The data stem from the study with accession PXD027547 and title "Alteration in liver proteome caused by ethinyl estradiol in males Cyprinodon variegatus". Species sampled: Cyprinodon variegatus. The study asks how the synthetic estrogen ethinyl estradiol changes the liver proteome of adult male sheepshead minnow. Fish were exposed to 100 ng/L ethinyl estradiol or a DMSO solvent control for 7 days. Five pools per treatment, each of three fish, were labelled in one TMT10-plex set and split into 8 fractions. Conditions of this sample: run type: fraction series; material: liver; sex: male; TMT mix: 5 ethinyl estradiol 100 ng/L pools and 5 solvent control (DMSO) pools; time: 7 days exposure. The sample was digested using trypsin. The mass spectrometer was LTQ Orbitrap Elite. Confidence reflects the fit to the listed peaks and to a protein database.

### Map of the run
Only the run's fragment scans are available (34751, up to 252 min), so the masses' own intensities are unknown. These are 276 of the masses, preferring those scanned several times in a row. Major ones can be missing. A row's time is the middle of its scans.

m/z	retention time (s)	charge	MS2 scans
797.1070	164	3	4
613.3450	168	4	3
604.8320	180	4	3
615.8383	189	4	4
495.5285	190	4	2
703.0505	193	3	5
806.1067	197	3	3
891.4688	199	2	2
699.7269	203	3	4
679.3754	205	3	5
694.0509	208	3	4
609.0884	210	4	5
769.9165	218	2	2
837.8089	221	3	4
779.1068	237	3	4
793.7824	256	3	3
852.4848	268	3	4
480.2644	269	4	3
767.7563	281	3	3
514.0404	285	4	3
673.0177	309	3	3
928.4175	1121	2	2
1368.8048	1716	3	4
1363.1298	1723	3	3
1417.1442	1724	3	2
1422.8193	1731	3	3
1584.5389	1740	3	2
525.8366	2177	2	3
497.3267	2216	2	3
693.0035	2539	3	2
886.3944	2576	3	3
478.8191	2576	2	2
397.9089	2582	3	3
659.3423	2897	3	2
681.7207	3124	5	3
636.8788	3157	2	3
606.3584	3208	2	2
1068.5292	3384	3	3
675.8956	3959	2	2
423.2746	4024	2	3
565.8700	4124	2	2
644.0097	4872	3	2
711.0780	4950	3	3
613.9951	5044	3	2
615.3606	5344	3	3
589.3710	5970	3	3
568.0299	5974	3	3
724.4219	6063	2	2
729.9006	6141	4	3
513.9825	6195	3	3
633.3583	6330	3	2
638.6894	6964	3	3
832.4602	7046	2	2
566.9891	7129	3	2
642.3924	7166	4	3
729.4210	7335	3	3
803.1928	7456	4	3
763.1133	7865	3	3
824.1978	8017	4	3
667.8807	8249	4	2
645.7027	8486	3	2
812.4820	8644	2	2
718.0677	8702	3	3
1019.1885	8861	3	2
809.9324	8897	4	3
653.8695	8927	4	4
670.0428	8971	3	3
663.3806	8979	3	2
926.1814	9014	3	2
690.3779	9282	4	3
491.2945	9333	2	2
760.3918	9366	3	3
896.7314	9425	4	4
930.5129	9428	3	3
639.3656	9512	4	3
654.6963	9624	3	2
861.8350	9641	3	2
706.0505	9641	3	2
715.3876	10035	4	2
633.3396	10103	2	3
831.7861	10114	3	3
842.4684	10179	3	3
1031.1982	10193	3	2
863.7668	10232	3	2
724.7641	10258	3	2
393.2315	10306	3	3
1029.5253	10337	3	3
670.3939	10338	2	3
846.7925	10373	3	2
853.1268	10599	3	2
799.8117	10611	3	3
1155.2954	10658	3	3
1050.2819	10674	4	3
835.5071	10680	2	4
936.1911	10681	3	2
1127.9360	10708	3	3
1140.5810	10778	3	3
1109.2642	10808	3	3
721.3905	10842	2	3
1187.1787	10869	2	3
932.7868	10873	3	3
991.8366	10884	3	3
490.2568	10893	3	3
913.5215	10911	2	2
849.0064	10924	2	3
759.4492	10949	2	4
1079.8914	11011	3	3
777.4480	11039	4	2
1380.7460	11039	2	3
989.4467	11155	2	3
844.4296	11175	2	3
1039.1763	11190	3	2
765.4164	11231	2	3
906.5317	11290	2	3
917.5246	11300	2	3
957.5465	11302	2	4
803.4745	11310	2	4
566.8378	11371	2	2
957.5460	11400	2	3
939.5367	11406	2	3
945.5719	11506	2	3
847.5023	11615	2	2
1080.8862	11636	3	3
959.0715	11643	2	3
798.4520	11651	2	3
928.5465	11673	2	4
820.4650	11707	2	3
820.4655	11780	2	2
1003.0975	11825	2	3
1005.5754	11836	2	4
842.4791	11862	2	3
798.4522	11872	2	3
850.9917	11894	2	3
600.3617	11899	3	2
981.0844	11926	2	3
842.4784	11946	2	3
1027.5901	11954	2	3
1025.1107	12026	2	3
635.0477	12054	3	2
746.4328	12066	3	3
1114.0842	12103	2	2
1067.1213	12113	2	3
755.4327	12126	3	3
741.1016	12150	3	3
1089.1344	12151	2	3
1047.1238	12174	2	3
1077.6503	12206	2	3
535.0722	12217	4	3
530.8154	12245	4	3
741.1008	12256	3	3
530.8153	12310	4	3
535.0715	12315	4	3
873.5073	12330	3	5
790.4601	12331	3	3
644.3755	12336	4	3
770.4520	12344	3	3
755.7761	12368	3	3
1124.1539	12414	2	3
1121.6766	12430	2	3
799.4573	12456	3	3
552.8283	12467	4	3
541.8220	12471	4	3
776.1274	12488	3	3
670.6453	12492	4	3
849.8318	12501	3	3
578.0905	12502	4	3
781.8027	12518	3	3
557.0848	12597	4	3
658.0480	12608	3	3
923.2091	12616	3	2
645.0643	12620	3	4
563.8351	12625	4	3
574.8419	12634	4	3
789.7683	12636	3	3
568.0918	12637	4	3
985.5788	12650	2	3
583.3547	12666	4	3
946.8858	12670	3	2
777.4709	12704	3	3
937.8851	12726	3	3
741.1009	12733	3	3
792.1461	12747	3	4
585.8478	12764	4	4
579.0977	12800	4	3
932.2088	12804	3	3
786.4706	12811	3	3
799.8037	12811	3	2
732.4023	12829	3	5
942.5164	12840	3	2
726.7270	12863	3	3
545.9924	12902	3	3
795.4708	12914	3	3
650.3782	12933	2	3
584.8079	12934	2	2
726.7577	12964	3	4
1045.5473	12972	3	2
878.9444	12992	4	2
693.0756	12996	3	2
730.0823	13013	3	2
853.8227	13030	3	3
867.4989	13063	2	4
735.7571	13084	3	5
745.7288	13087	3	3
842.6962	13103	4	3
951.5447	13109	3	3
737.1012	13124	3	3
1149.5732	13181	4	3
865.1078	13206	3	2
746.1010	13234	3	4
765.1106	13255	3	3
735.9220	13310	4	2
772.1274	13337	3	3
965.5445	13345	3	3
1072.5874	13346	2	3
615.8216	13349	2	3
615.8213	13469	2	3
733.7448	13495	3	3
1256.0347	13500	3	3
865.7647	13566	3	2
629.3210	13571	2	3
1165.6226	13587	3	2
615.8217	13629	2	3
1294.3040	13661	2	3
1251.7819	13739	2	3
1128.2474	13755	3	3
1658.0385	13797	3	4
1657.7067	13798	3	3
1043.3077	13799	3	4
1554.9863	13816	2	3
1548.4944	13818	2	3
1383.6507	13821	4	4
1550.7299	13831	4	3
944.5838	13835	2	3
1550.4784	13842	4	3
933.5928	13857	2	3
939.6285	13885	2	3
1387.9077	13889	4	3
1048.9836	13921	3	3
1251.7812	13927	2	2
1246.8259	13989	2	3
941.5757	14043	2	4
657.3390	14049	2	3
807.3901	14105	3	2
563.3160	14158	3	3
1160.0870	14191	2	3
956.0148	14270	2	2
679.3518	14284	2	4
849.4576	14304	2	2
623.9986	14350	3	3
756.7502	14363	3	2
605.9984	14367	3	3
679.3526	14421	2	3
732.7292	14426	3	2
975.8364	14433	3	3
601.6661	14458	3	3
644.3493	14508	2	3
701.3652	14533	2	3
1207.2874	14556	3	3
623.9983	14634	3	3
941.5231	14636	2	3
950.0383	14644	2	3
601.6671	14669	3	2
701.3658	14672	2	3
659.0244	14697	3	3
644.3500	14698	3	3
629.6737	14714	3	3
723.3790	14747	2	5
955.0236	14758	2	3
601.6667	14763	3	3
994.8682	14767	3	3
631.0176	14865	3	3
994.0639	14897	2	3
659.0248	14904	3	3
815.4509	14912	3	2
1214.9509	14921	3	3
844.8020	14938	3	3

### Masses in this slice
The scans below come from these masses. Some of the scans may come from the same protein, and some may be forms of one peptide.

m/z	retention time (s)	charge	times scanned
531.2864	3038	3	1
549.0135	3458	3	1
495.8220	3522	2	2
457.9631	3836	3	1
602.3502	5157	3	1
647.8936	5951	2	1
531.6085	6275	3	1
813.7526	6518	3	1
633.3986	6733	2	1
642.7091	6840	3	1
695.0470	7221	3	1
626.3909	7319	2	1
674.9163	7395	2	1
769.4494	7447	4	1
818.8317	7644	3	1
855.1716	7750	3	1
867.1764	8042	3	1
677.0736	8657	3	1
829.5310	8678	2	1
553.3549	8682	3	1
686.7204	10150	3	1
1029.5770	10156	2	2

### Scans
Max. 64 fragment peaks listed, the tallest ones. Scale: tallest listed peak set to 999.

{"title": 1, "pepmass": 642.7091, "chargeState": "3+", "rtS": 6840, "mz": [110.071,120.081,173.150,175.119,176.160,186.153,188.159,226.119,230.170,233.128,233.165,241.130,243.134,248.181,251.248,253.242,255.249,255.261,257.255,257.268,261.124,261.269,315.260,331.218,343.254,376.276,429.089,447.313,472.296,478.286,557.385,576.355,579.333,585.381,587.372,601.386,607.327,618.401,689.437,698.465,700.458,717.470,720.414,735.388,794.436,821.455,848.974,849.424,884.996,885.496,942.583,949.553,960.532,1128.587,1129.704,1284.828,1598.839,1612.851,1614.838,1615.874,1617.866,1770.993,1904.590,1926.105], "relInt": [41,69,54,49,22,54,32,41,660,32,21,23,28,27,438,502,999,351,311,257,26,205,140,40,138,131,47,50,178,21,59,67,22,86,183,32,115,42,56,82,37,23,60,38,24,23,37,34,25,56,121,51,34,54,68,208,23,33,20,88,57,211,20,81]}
Candidates, best first:
#1 (+229.16)-TFELTRPYLEAK(+229.16) | 0.90
Protein: Ribosomal RNA processing 12 homolog (A0A3Q2CC08)
Matched peaks:
120.081 imm F
230.170 cleaved tag
331.218 b1
376.276 y1
447.313 y2
478.286 b2
576.355 y3
579.333 a3
607.327 b3
689.437 y4
720.414 b4
821.455 b5
949.553 y6
960.532 b6-NH3
1926.105 prec
Probable co-eluting peptide: (+229.16)-IEIIPNK(+229.16) (2+), giving b2 472.296, b3 585.381, y3 587.372, b4 698.465, y4 700.458, y6 942.583

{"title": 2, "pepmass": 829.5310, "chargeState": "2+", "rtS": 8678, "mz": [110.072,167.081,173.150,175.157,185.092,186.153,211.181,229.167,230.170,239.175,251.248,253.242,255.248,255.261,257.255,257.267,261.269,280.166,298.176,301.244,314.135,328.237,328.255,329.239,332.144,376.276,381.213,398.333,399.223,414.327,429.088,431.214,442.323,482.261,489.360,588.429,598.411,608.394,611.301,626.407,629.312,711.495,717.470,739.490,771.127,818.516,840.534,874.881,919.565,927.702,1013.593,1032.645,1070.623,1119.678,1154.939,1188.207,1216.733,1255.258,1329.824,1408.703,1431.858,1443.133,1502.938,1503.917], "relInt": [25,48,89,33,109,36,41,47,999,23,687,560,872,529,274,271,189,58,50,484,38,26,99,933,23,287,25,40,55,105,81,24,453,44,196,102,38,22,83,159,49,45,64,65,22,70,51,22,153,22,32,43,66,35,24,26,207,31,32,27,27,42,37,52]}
Candidates, best first:
#1 (+229.16)-VLPSITTEVLK(+229.16) | 0.99
Protein: Prohibitin (A0A3Q2CWN5)
Matched peaks:
230.170 cleaved tag
280.166 int LPS-H2O
298.176 int LPS
301.244 a1
314.135 int TTE-H2O
329.239 b1
332.144 int TTE
376.276 y1
399.223 int PSIT
414.327 a2
431.214 int TTEV
442.323 b2
489.360 y2
588.429 y3
598.411 a4
608.394 b4-H2O
626.407 b4
629.312 int PSITTE
711.495 a5
717.470 y4
739.490 b5
818.516 y5
840.534 b6
919.565 y6
1032.645 y7
1070.623 b8
1119.678 y8
1216.733 y9
1329.824 y10

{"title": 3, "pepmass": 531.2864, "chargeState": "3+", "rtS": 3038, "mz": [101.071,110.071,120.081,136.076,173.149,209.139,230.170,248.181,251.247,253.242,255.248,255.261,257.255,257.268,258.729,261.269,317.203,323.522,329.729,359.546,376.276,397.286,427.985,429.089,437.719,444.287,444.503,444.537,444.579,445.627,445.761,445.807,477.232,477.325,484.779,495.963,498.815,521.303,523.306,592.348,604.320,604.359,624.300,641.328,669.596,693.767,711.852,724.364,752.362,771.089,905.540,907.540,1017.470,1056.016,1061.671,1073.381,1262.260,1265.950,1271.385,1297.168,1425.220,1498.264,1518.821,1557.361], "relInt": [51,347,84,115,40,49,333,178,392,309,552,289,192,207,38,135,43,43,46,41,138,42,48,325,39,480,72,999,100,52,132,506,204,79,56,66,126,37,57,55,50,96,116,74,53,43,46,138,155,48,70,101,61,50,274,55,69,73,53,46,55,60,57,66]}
Candidates, best first:
#1 (+229.16)-SC(+57.02)FQHVNNK(+229.16) | 0.75
#2 something else | 0.25
Protein: Utrophin (A0A3Q2GEM5), if the peptide is right
Matched peaks:
101.071 imm Q
110.071 imm H
120.081 imm F
230.170 cleaved tag
317.203 b1
323.522 y6+++
376.276 y1
477.232 b2
484.779 y6++
604.359 y3
624.300 b3
724.364 a4
752.362 b4

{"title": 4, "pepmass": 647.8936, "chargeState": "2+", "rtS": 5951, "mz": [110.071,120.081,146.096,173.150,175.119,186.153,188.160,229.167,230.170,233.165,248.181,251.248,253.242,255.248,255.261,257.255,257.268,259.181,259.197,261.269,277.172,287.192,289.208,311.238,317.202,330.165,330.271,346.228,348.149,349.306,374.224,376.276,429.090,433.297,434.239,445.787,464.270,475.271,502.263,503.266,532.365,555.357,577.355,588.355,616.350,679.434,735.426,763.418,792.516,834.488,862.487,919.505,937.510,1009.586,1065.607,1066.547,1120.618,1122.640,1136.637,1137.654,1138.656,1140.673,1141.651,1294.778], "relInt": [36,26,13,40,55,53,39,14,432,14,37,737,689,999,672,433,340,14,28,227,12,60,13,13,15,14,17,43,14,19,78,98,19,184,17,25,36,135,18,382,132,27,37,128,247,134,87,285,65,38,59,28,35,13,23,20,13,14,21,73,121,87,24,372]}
Candidates, best first:
#1 (+229.16)-GSEIFVGK(+229.16) | 0.99
Protein: APOBEC1 complementation factor (A0A3Q2CSH6)
Matched peaks:
120.081 imm F
230.170 cleaved tag
259.197 a1
287.192 b1
330.165 int SEI
346.228 a2
374.224 b2
376.276 y1
433.297 y2
475.271 a3
503.266 b3
532.365 y3
588.355 a4
616.350 b4
679.434 y4
735.426 a5
763.418 b5
792.516 y5
834.488 a6
862.487 b6
919.505 b7
1294.778 prec

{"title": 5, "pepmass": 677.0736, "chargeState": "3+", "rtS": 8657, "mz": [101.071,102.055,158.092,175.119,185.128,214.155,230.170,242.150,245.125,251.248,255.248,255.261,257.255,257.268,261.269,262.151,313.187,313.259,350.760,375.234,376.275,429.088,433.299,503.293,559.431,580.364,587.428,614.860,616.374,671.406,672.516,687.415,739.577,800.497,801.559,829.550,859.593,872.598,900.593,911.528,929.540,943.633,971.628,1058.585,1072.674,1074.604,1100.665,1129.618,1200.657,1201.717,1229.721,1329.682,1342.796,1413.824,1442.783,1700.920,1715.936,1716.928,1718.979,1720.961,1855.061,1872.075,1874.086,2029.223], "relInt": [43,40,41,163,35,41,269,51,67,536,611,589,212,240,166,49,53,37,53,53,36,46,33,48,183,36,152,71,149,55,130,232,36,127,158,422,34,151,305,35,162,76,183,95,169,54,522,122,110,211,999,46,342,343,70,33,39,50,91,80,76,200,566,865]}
Candidates, best first:
#1 (+229.16)-K(+229.16)LEAAEEIALQLSR | 0.99
Protein: Prohibitin (A0A3Q2CWN5)
Matched peaks:
101.071 imm Q
102.055 imm E
158.092 y1-NH3
175.119 y1
185.128 int IA
214.155 int LQ-CO
230.170 cleaved tag
242.150 int LQ
245.125 y2-NH3
262.151 y2
313.187 int ALQ
350.760 b2++
375.234 y3
503.293 y4
559.431 a1
587.428 b1
616.374 y5
672.516 a2
687.415 y6
800.497 y7
801.559 a3
829.550 b3
872.598 a4
900.593 b4
911.528 y8-H2O
929.540 y8
943.633 a5
971.628 b5
1058.585 y9
1072.674 a6
1100.665 b6
1129.618 y10
1200.657 y11
1201.717 a7
1229.721 b7
1342.796 b8
1413.824 b9
1442.783 y13

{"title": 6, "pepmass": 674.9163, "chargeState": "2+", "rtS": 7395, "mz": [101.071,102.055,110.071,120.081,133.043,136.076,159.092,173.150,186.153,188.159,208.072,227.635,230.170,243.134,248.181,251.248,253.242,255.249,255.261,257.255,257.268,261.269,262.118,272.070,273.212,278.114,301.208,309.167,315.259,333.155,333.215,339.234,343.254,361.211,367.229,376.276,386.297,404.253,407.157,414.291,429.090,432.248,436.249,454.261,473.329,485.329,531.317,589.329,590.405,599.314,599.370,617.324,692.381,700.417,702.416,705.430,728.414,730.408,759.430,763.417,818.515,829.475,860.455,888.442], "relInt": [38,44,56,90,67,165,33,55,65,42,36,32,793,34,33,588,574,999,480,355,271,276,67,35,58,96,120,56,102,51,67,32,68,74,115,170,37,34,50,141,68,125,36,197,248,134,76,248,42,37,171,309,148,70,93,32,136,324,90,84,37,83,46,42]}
Candidates, best first:
#1 (+229.16)-MAVLDTIK(+229.16) | 0.80
#2 something else | 0.20
Protein: Ribosomal RNA processing 12 homolog (A0A3Q2CC08), if the peptide is right
Matched peaks:
230.170 cleaved tag
333.215 a1
361.211 b1
376.276 y1
404.253 a2
432.248 b2
531.317 b3
590.405 y3
705.430 y4
759.430 b5
818.515 y5

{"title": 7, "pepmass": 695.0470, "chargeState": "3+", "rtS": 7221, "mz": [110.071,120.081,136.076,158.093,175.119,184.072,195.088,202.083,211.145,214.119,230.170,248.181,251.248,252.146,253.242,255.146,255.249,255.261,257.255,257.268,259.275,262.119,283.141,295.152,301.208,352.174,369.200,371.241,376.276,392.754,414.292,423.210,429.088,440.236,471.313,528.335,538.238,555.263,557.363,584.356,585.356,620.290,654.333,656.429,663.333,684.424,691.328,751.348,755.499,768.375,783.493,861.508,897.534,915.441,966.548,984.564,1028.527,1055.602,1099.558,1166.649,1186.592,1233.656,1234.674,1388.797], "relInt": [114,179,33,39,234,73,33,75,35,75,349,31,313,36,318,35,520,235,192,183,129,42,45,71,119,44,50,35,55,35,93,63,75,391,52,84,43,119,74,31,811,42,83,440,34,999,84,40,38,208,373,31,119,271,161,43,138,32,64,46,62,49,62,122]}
Candidates, best first:
#1 (+229.16)-AIGGGVVNSALFNVDAGHR | 0.99
Protein: Prohibitin (A0A3Q2CWN5)
Matched peaks:
110.071 imm H
120.081 imm F
158.093 y1-NH3
175.119 y1
184.072 int NS-H2O
195.088 int GH
202.083 int NS
214.119 int VN
230.170 cleaved tag
262.119 int FN
295.152 y2-NH3
301.208 b1
352.174 y3-NH3
369.200 y3
414.292 b2
423.210 y4-NH3
440.236 y4
471.313 b3
528.335 b4
538.238 y5-NH3
555.263 y5
557.363 a5
585.356 b5
654.333 y6
656.429 a6
684.424 b6
751.348 y7-NH3
755.499 a7
768.375 y7
783.493 b7
897.534 b8
915.441 y8
966.548 b9-H2O
984.564 b9
1028.527 y9
1055.602 b10
1099.558 y10
1186.592 y11

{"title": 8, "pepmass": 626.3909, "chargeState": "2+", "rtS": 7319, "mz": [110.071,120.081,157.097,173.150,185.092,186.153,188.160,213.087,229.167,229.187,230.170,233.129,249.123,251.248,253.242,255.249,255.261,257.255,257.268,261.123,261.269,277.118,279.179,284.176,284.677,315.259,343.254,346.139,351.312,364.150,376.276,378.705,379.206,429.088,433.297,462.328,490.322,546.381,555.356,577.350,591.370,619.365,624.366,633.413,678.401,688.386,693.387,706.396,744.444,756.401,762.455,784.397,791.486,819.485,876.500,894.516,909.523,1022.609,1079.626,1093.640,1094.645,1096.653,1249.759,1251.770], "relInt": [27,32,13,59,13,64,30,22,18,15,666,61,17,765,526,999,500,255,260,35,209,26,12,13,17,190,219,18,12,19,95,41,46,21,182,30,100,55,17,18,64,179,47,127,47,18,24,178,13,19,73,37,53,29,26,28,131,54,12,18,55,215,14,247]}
Candidates, best first:
#1 (+229.16)-LFESIGK(+229.16) | 0.99
Protein: Prohibitin (A0A3Q2CWN5)
Matched peaks:
120.081 imm F
230.170 cleaved tag
315.259 a1
343.254 b1
346.139 int FES-H2O
364.150 int FES
376.276 y1
433.297 y2
462.328 a2
490.322 b2
546.381 y3
591.370 a3
619.365 b3
633.413 y4
678.401 a4
688.386 b4-H2O
706.396 b4
744.444 y5-H2O
762.455 y5
791.486 a5
819.485 b5
876.500 b6
909.523 y6
1251.770 prec

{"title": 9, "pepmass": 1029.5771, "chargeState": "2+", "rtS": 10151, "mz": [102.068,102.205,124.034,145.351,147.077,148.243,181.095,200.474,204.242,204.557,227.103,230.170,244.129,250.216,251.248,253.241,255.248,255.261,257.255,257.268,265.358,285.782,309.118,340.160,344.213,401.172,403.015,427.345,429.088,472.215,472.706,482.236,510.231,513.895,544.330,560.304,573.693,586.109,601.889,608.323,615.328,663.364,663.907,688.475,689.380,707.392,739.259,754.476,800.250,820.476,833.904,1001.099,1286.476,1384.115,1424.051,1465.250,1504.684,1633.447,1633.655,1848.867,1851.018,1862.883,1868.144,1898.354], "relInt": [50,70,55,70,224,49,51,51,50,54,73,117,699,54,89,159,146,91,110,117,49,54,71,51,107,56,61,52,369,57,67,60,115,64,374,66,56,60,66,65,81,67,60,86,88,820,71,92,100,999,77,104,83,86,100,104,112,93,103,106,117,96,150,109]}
Candidates, best first:
#1 (+229.16)-NVTYLPSGQGTLLQLPQ | 0.90
Protein: Prohibitin (A0A3Q2CWN5)
Matched peaks:
147.077 y1
227.103 y2-NH3
230.170 cleaved tag
244.129 y2
344.213 b1
544.330 b3
689.380 b4-H2O
707.392 b4
820.476 b5

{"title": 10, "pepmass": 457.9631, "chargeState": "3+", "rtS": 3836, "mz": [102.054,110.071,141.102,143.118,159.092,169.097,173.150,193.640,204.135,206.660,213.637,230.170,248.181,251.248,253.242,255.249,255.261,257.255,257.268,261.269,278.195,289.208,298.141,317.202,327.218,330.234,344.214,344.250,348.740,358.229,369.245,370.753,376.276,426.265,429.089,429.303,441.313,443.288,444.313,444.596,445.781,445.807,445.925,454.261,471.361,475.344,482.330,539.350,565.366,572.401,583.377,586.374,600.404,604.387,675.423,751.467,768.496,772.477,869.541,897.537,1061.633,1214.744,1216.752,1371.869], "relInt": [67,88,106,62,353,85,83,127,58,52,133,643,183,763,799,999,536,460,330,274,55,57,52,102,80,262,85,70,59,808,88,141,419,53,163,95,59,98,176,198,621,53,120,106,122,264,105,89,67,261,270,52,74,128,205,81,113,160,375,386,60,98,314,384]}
Candidates, best first:
#1 (+229.16)-RLTPAEVK(+229.16) | 0.99
Protein: Proteasome subunit alpha type (A0A3Q2FG08)
Matched peaks:
102.054 imm E
193.640 b1++
230.170 cleaved tag
298.141 int PAE
376.276 y1
471.361 a2
475.344 y2
482.330 b2-NH3
583.377 b3-NH3
586.374 y3-H2O
600.404 b3
604.387 y3
675.423 y4
751.467 b5-NH3
768.496 b5
772.477 y5
869.541 a6
897.537 b6
1371.869 prec

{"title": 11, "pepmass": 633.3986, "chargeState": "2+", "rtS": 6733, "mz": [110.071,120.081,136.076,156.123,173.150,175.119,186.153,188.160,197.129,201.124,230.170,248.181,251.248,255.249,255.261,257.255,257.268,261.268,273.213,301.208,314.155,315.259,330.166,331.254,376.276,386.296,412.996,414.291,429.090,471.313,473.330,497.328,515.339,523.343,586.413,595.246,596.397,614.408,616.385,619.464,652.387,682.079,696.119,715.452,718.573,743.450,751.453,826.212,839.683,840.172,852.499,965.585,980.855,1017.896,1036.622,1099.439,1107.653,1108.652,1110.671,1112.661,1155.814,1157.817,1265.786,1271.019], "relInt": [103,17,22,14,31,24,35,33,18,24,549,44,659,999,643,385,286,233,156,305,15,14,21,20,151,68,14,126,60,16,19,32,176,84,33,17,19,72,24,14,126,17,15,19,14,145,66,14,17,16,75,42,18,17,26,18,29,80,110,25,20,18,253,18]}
Candidates, best first:
#1 (+229.16)-AITVEFK(+229.16) | 0.99
Protein: SEC24 homolog C, COPII coat complex component (A0A3Q2DGV4)
Matched peaks:
120.081 imm F
230.170 cleaved tag
273.213 a1
301.208 b1
330.166 int TVE
376.276 y1
386.296 a2
414.291 b2
497.328 b3-H2O
515.339 b3
523.343 y2
586.413 a4
596.397 b4-H2O
614.408 b4
652.387 y3
715.452 a5
743.450 b5
751.453 y4
852.499 y5
965.585 y6
1265.786 prec

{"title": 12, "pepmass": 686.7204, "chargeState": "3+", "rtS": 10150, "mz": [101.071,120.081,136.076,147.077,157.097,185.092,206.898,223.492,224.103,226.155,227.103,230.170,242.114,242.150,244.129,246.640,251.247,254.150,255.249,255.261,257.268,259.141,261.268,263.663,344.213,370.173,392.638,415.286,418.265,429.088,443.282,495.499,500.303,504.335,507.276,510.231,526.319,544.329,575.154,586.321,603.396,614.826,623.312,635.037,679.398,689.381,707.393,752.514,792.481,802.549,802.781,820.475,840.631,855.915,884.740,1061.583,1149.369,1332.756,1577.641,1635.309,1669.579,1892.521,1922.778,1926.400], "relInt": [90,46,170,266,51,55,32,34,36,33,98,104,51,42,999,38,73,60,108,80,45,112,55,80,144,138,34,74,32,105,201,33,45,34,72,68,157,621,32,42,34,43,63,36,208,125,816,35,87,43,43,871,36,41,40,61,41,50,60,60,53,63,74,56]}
Same neutral mass as scan 9, in a different charge state and at about the same time. The peaks in common include scan 9's b1, b3, b4, b5, y1 and y2.
Candidates, best first:
#1 (+229.16)-NVTYLPSGQGTLLQLPQ | 0.99
Protein: Prohibitin (A0A3Q2CWN5)
Matched peaks:
101.071 imm Q
136.076 imm Y
147.077 y1
157.097 int PS-CO
185.092 int PS
224.103 int PSG-H2O
227.103 y2-NH3
230.170 cleaved tag
242.114 int PSG
242.150 int LQ
244.129 y2
344.213 b1
370.173 int PSGQ
415.286 a2
443.282 b2
526.319 b3-H2O
544.329 b3
679.398 a4
689.381 b4-H2O
707.393 b4
792.481 a5
820.475 b5
1061.583 b8

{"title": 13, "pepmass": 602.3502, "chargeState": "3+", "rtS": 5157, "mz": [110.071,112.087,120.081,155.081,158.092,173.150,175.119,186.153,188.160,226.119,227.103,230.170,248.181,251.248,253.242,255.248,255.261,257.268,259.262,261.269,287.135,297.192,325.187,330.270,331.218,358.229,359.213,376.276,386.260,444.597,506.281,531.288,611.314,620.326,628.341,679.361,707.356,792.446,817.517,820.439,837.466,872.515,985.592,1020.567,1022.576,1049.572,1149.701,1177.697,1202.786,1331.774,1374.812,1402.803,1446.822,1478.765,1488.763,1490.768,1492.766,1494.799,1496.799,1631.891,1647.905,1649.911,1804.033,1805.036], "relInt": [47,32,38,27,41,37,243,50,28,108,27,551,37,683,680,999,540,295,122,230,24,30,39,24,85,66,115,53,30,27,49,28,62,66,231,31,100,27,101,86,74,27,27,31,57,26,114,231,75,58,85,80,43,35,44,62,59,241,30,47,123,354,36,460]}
Candidates, best first:
#1 (+229.16)-EFNSLK(+229.16)PGAVER | 0.99
Protein: APOBEC1 complementation factor (A0A3Q2CSH6)
Matched peaks:
112.087 imm R-NH3
120.081 imm F
158.092 y1-NH3
175.119 y1
230.170 cleaved tag
287.135 y2-NH3
331.218 a1
359.213 b1
506.281 b2
531.288 y5
611.314 y6-NH3
620.326 b3
628.341 y6
679.361 a4
707.356 b4
792.446 a5
820.439 b5
985.592 y7
1149.701 a6
1177.697 b6
1331.774 b8
1374.812 a9
1402.803 b9
1446.822 y11
1805.036 prec

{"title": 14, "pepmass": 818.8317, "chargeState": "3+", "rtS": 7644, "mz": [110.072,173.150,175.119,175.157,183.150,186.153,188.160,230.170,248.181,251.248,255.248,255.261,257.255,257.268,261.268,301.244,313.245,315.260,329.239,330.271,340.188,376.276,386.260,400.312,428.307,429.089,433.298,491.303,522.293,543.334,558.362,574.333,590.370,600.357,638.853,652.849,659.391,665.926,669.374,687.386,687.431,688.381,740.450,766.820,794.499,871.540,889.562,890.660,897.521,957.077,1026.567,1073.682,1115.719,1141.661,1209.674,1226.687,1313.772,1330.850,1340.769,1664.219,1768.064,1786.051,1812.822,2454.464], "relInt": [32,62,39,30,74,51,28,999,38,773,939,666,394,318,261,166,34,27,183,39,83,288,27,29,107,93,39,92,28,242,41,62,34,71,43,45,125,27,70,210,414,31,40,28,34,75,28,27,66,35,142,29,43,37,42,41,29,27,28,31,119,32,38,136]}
Candidates, best first:
#1 (+229.16)-VVDGSPIEVTLAK(+229.16)PVDK(+229.16) | 0.99
Protein: APOBEC1 complementation factor (A0A3Q2CSH6)
Matched peaks:
230.170 cleaved tag
301.244 a1
329.239 b1
340.188 int PIE
376.276 y1
400.312 a2
428.307 b2
491.303 y2
543.334 b3
558.362 y6++
590.370 y3
600.357 b4
659.391 a5
669.374 b5-H2O
687.386 b5
687.431 y4
897.521 b7
1026.567 b8
1115.719 y6
1226.687 b10
1768.064 b13
2454.464 prec

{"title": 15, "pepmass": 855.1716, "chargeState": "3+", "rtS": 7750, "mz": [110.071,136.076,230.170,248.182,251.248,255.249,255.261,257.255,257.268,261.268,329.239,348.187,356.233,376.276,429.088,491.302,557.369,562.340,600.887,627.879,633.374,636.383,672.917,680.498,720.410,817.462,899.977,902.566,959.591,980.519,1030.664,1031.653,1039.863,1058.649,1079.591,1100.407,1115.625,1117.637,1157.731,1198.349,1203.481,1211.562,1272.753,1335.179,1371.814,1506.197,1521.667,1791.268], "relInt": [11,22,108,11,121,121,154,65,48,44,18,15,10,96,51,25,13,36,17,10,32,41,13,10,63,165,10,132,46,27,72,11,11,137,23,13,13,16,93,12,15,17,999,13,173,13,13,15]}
Candidates, best first:
#1 (+229.16)-K(+229.16)VTDGVVDVIVYPSAADK(+229.16) | 0.99
Protein: APOBEC1 complementation factor (A0A3Q2CSH6)
Matched peaks:
136.076 imm Y
230.170 cleaved tag
376.276 y1
491.302 y2
562.340 y3
627.879 b8-H2O++
633.374 y4
720.410 y5
817.462 y6
902.566 b4
959.591 b5
980.519 y7
1030.664 a6
1058.649 b6
1079.591 y8
1157.731 b7
1272.753 b8
1371.814 b9

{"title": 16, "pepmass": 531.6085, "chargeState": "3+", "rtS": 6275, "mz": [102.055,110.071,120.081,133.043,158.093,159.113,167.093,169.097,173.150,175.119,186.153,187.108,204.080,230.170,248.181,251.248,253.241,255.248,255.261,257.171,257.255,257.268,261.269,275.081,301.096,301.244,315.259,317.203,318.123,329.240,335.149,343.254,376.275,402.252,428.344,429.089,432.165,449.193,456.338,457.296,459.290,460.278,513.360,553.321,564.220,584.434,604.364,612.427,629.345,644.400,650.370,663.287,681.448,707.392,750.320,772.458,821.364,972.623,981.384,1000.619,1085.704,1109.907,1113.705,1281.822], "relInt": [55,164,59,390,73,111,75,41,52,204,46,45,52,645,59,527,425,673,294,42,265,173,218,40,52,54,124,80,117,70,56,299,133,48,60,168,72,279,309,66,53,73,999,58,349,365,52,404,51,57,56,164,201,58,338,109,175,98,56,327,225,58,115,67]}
Candidates, best first:
#1 (+229.16)-LLGVC(+57.02)ASVDNC(+57.02)R | 0.99
Protein: APOBEC1 complementation factor (A0A3Q2CSH6)
Matched peaks:
133.043 imm C(cam)
158.093 y1-NH3
175.119 y1
230.170 cleaved tag
315.259 a1
318.123 y2-NH3
335.149 y2
343.254 b1
428.344 a2
432.165 y3-NH3
449.193 y3
456.338 b2
513.360 b3
564.220 y4
584.434 a4
612.427 b4
663.287 y5
750.320 y6
772.458 b5
821.364 y7
981.384 y8

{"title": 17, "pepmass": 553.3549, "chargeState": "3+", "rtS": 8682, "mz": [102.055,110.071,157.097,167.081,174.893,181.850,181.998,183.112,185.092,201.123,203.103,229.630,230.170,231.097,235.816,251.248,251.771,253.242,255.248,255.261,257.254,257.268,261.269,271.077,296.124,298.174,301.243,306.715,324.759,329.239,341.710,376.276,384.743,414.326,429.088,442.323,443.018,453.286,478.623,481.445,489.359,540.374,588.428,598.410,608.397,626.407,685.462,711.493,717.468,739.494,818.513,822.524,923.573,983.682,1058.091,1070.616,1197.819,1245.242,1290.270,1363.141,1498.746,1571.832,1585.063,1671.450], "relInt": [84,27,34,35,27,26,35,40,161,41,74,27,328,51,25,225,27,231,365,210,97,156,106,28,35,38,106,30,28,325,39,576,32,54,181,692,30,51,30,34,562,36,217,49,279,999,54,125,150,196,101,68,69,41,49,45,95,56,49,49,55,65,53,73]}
The same neutral mass as scan 2, at another charge and at about the same time. Recurring here: that scan's b4, b5, b8, y1, y2, y3, y4 and y5.
Candidates, best first:
#1 (+229.16)-VLPSITTEVLK(+229.16) | 0.99
Protein: Prohibitin (A0A3Q2CWN5)
Matched peaks:
102.055 imm E
157.097 int PS-CO
167.081 int PS-H2O
183.112 int SI-H2O
185.092 int PS
201.123 int SI
203.103 int TT
230.170 cleaved tag
231.097 int TE
298.174 int LPS
301.243 a1
329.239 b1
376.276 y1
414.326 a2
442.323 b2
489.359 y2
588.428 y3
598.410 a4
608.397 b4-H2O
626.407 b4
711.493 a5
717.468 y4
739.494 b5
818.513 y5
822.524 b6-H2O
923.573 b7-H2O
1070.616 b8

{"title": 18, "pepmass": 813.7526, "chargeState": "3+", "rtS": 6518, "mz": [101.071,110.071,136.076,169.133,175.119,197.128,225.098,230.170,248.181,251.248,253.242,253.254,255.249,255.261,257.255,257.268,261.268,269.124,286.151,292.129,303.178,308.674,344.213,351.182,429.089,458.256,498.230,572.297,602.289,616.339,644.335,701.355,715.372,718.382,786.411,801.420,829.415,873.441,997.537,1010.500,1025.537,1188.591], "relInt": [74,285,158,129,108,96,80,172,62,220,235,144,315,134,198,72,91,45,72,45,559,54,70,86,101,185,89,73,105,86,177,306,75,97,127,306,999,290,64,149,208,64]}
Candidates, best first:
#1 (+229.16)-NNWGQPVYQLHSAISPDQR | 0.99
Protein: APOBEC1 complementation factor (A0A3Q2CSH6)
Matched peaks:
101.071 imm Q
110.071 imm H
136.076 imm Y
169.133 int PV-CO
175.119 y1
197.128 int PV
225.098 int HS
230.170 cleaved tag
286.151 y2-NH3
292.129 int YQ
303.178 y2
344.213 b1
458.256 b2
498.230 y4-NH3
602.289 y5
616.339 a3
644.335 b3
701.355 b4
715.372 y6
786.411 y7
801.420 a5
829.415 b5
873.441 y8
997.537 a7
1010.500 y9
1025.537 b7
1188.591 b8

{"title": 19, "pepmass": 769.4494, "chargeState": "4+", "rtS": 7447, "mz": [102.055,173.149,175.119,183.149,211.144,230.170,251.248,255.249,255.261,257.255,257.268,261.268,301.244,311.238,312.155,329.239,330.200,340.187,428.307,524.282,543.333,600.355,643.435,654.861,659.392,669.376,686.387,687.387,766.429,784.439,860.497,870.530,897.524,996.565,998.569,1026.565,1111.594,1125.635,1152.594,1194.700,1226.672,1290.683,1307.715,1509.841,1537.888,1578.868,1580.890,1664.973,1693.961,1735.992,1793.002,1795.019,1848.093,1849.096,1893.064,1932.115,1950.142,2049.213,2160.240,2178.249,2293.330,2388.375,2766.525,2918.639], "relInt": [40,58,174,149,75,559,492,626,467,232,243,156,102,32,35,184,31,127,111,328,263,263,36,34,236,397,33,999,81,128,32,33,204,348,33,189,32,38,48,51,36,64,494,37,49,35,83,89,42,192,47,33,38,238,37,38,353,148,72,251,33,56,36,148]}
Compared with scan 14, the neutral mass is about 620.30 Da heavier. Shared peaks include scan 14's b1, b2, b3, b4, b5, b7, b8 and b10. Moved by the same mass: scan 14's y1 to 996.565 (y6 here), y2 to 1111.594 (y7 here), y4 to 1307.715 (y9 here).
Candidates, best first:
#1 (+229.16)-VVDGSPIEVTLAK(+229.16)PVDK(+229.16)DSYVR | 0.99
Protein: APOBEC1 complementation factor (A0A3Q2CSH6)
Matched peaks:
102.055 imm E
175.119 y1
183.149 int PI-CO
211.144 int PI
230.170 cleaved tag
301.244 a1
312.155 int PVD
329.239 b1
340.187 int PIE
428.307 b2
524.282 y4
543.333 b3
600.355 b4
643.435 int TLAK(+229.16)
659.392 a5
669.376 b5-H2O
687.387 b5
766.429 b6-H2O
784.439 b6
897.524 b7
996.565 y6
998.569 a8
1026.565 b8
1111.594 y7
1125.635 b9
1194.700 y17++
1226.672 b10
1290.683 y9-NH3
1307.715 y9
1537.888 prec++
1664.973 y10
1848.093 b14-NH3
1849.096 y12
1932.115 y13-H2O
1950.142 y13
2049.213 y14
2160.240 y15-H2O
2178.249 y15
2388.375 y17

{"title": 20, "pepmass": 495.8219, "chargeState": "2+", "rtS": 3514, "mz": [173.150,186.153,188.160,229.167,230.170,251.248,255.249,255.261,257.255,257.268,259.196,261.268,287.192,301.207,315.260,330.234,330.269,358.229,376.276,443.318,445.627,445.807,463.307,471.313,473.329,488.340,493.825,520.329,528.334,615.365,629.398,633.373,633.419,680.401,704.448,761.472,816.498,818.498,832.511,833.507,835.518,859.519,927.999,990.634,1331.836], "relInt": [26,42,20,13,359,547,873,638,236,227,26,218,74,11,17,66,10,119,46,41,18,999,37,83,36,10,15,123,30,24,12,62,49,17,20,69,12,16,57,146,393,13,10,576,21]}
Candidates, best first: no confident match

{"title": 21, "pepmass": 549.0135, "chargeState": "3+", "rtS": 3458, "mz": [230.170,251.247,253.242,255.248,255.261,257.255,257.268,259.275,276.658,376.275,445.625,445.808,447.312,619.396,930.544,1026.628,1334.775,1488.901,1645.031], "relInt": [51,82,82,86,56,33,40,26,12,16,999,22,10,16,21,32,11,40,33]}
Candidates, best first:
#1 (+229.16)-GAK(+229.16)PVDTAAK(+229.16) | 0.90
Protein: Eukaryotic translation initiation factor 4B (A0A3Q2DGU1)
Matched peaks:
230.170 cleaved tag
376.275 y1
447.312 y2
619.396 y4
930.544 y7
1026.628 b6
1645.031 prec

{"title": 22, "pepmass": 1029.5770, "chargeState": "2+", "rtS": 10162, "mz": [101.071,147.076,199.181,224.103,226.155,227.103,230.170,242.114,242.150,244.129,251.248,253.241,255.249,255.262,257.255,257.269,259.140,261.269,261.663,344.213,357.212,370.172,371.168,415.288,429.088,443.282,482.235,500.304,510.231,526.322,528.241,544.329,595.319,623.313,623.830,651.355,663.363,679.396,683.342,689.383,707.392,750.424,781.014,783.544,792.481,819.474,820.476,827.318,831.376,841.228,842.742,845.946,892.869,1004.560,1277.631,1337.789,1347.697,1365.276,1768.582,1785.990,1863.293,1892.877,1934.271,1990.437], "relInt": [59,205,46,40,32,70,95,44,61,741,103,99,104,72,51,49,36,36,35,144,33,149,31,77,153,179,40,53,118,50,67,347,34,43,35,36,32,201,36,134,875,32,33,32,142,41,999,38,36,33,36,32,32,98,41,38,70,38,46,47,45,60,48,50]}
The same neutral mass as scan 12, at another charge and at about the same time. Shared peaks include scan 12's b1, b2, b3, b4, b5, y1 and y2.
Candidates, best first:
#1 (+229.16)-NVTYLPSGQGTLLQLPQ | 0.99
Protein: Prohibitin (A0A3Q2CWN5)
Matched peaks:
101.071 imm Q
147.076 y1
224.103 int PSG-H2O
227.103 y2-NH3
230.170 cleaved tag
242.114 int PSG
242.150 int LQ
244.129 y2
344.213 b1
357.212 y3
370.172 int PSGQ
415.288 a2
443.282 b2
526.322 b3-H2O
528.241 int PSGQGT
544.329 b3
679.396 a4
689.383 b4-H2O
707.392 b4
792.481 a5
820.476 b5
1004.560 b7

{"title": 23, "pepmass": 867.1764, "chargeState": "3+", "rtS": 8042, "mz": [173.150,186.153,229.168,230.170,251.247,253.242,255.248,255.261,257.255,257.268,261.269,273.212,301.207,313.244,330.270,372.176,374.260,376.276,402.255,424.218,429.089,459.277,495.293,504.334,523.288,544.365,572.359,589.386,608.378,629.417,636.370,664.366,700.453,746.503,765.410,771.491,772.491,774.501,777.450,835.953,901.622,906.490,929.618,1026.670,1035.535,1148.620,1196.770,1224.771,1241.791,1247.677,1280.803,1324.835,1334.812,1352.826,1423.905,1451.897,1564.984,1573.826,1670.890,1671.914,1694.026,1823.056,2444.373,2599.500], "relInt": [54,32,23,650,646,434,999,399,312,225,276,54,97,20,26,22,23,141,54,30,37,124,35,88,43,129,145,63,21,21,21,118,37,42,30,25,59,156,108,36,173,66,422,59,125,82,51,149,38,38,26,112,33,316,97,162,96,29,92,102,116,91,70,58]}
Candidates, best first:
#1 (+229.16)-ATGIK(+229.16)PPTQVLEELC(+57.02)QK(+229.16) | 0.99
Protein: APOBEC1 complementation factor (A0A3Q2CSH6)
Matched peaks:
230.170 cleaved tag
273.212 a1
301.207 b1
372.176 int LEE
374.260 a2
376.276 y1
402.255 b2
424.218 int PPTQ
459.277 b3
504.334 y2
523.288 int PPTQV
544.365 a4
572.359 b4
629.417 int TGIK(+229.16)
636.370 int PPTQVL
664.366 y3
777.450 y4
835.953 y12++
901.622 a5
906.490 y5
929.618 b5
1026.670 b6
1035.535 y6
1148.620 y7
1196.770 a8
1224.771 b8
1247.677 y8
1324.835 a9
1334.812 b9-H2O
1352.826 b9
1423.905 a10
1451.897 b10
1564.984 b11
1670.890 y12
1694.026 b12
1823.056 b13
2599.500 prec

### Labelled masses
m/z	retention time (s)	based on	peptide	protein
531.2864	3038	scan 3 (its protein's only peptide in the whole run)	(+229.16)-SC(+57.02)FQHVNNK(+229.16) (uncertain)	Utrophin (A0A3Q2GEM5), if the peptide is right (rests on one peptide)
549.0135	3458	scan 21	(+229.16)-GAK(+229.16)PVDTAAK(+229.16)	Eukaryotic translation initiation factor 4B (A0A3Q2DGU1)
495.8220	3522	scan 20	not assigned	-
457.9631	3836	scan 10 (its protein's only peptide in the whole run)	(+229.16)-RLTPAEVK(+229.16)	Proteasome subunit alpha type (A0A3Q2FG08) (rests on one peptide)
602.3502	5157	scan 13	(+229.16)-EFNSLK(+229.16)PGAVER	APOBEC1 complementation factor (A0A3Q2CSH6)
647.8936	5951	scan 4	(+229.16)-GSEIFVGK(+229.16)	APOBEC1 complementation factor (A0A3Q2CSH6)
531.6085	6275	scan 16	(+229.16)-LLGVC(+57.02)ASVDNC(+57.02)R	APOBEC1 complementation factor (A0A3Q2CSH6)
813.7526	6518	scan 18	(+229.16)-NNWGQPVYQLHSAISPDQR	APOBEC1 complementation factor (A0A3Q2CSH6)
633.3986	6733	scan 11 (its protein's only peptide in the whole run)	(+229.16)-AITVEFK(+229.16)	SEC24 homolog C, COPII coat complex component (A0A3Q2DGV4) (rests on one peptide)
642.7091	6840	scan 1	(+229.16)-TFELTRPYLEAK(+229.16)	Ribosomal RNA processing 12 homolog (A0A3Q2CC08)
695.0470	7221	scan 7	(+229.16)-AIGGGVVNSALFNVDAGHR	Prohibitin (A0A3Q2CWN5)
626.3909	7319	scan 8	(+229.16)-LFESIGK(+229.16)	Prohibitin (A0A3Q2CWN5)
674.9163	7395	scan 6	(+229.16)-MAVLDTIK(+229.16) (uncertain)	Ribosomal RNA processing 12 homolog (A0A3Q2CC08), if the peptide is right
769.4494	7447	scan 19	(+229.16)-VVDGSPIEVTLAK(+229.16)PVDK(+229.16)DSYVR	APOBEC1 complementation factor (A0A3Q2CSH6)
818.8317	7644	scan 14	(+229.16)-VVDGSPIEVTLAK(+229.16)PVDK(+229.16)	APOBEC1 complementation factor (A0A3Q2CSH6)
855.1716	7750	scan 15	(+229.16)-K(+229.16)VTDGVVDVIVYPSAADK(+229.16)	APOBEC1 complementation factor (A0A3Q2CSH6)
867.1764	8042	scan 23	(+229.16)-ATGIK(+229.16)PPTQVLEELC(+57.02)QK(+229.16)	APOBEC1 complementation factor (A0A3Q2CSH6)
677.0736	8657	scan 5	(+229.16)-K(+229.16)LEAAEEIALQLSR	Prohibitin (A0A3Q2CWN5)
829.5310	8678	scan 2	(+229.16)-VLPSITTEVLK(+229.16)	Prohibitin (A0A3Q2CWN5)
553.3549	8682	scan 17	(+229.16)-VLPSITTEVLK(+229.16)	Prohibitin (A0A3Q2CWN5)
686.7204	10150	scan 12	(+229.16)-NVTYLPSGQGTLLQLPQ	Prohibitin (A0A3Q2CWN5)
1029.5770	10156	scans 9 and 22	(+229.16)-NVTYLPSGQGTLLQLPQ	Prohibitin (A0A3Q2CWN5)

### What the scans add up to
- Scans 2, 5, 7, 8, 9, 12, 17 and 22: 5 peptides of Prohibitin (A0A3Q2CWN5). These scans cover residues 9-15, 21-39, 122-132, 244-257 and 260-276 of its 276 residues.
- Scans 4, 13, 14, 15, 16, 18, 19 and 23: 8 peptides of APOBEC1 complementation factor (A0A3Q2CSH6). These scans cover residues 56-63, 127-138, 159-176, 251-262, 291-312 and 450-485 of its 602 residues.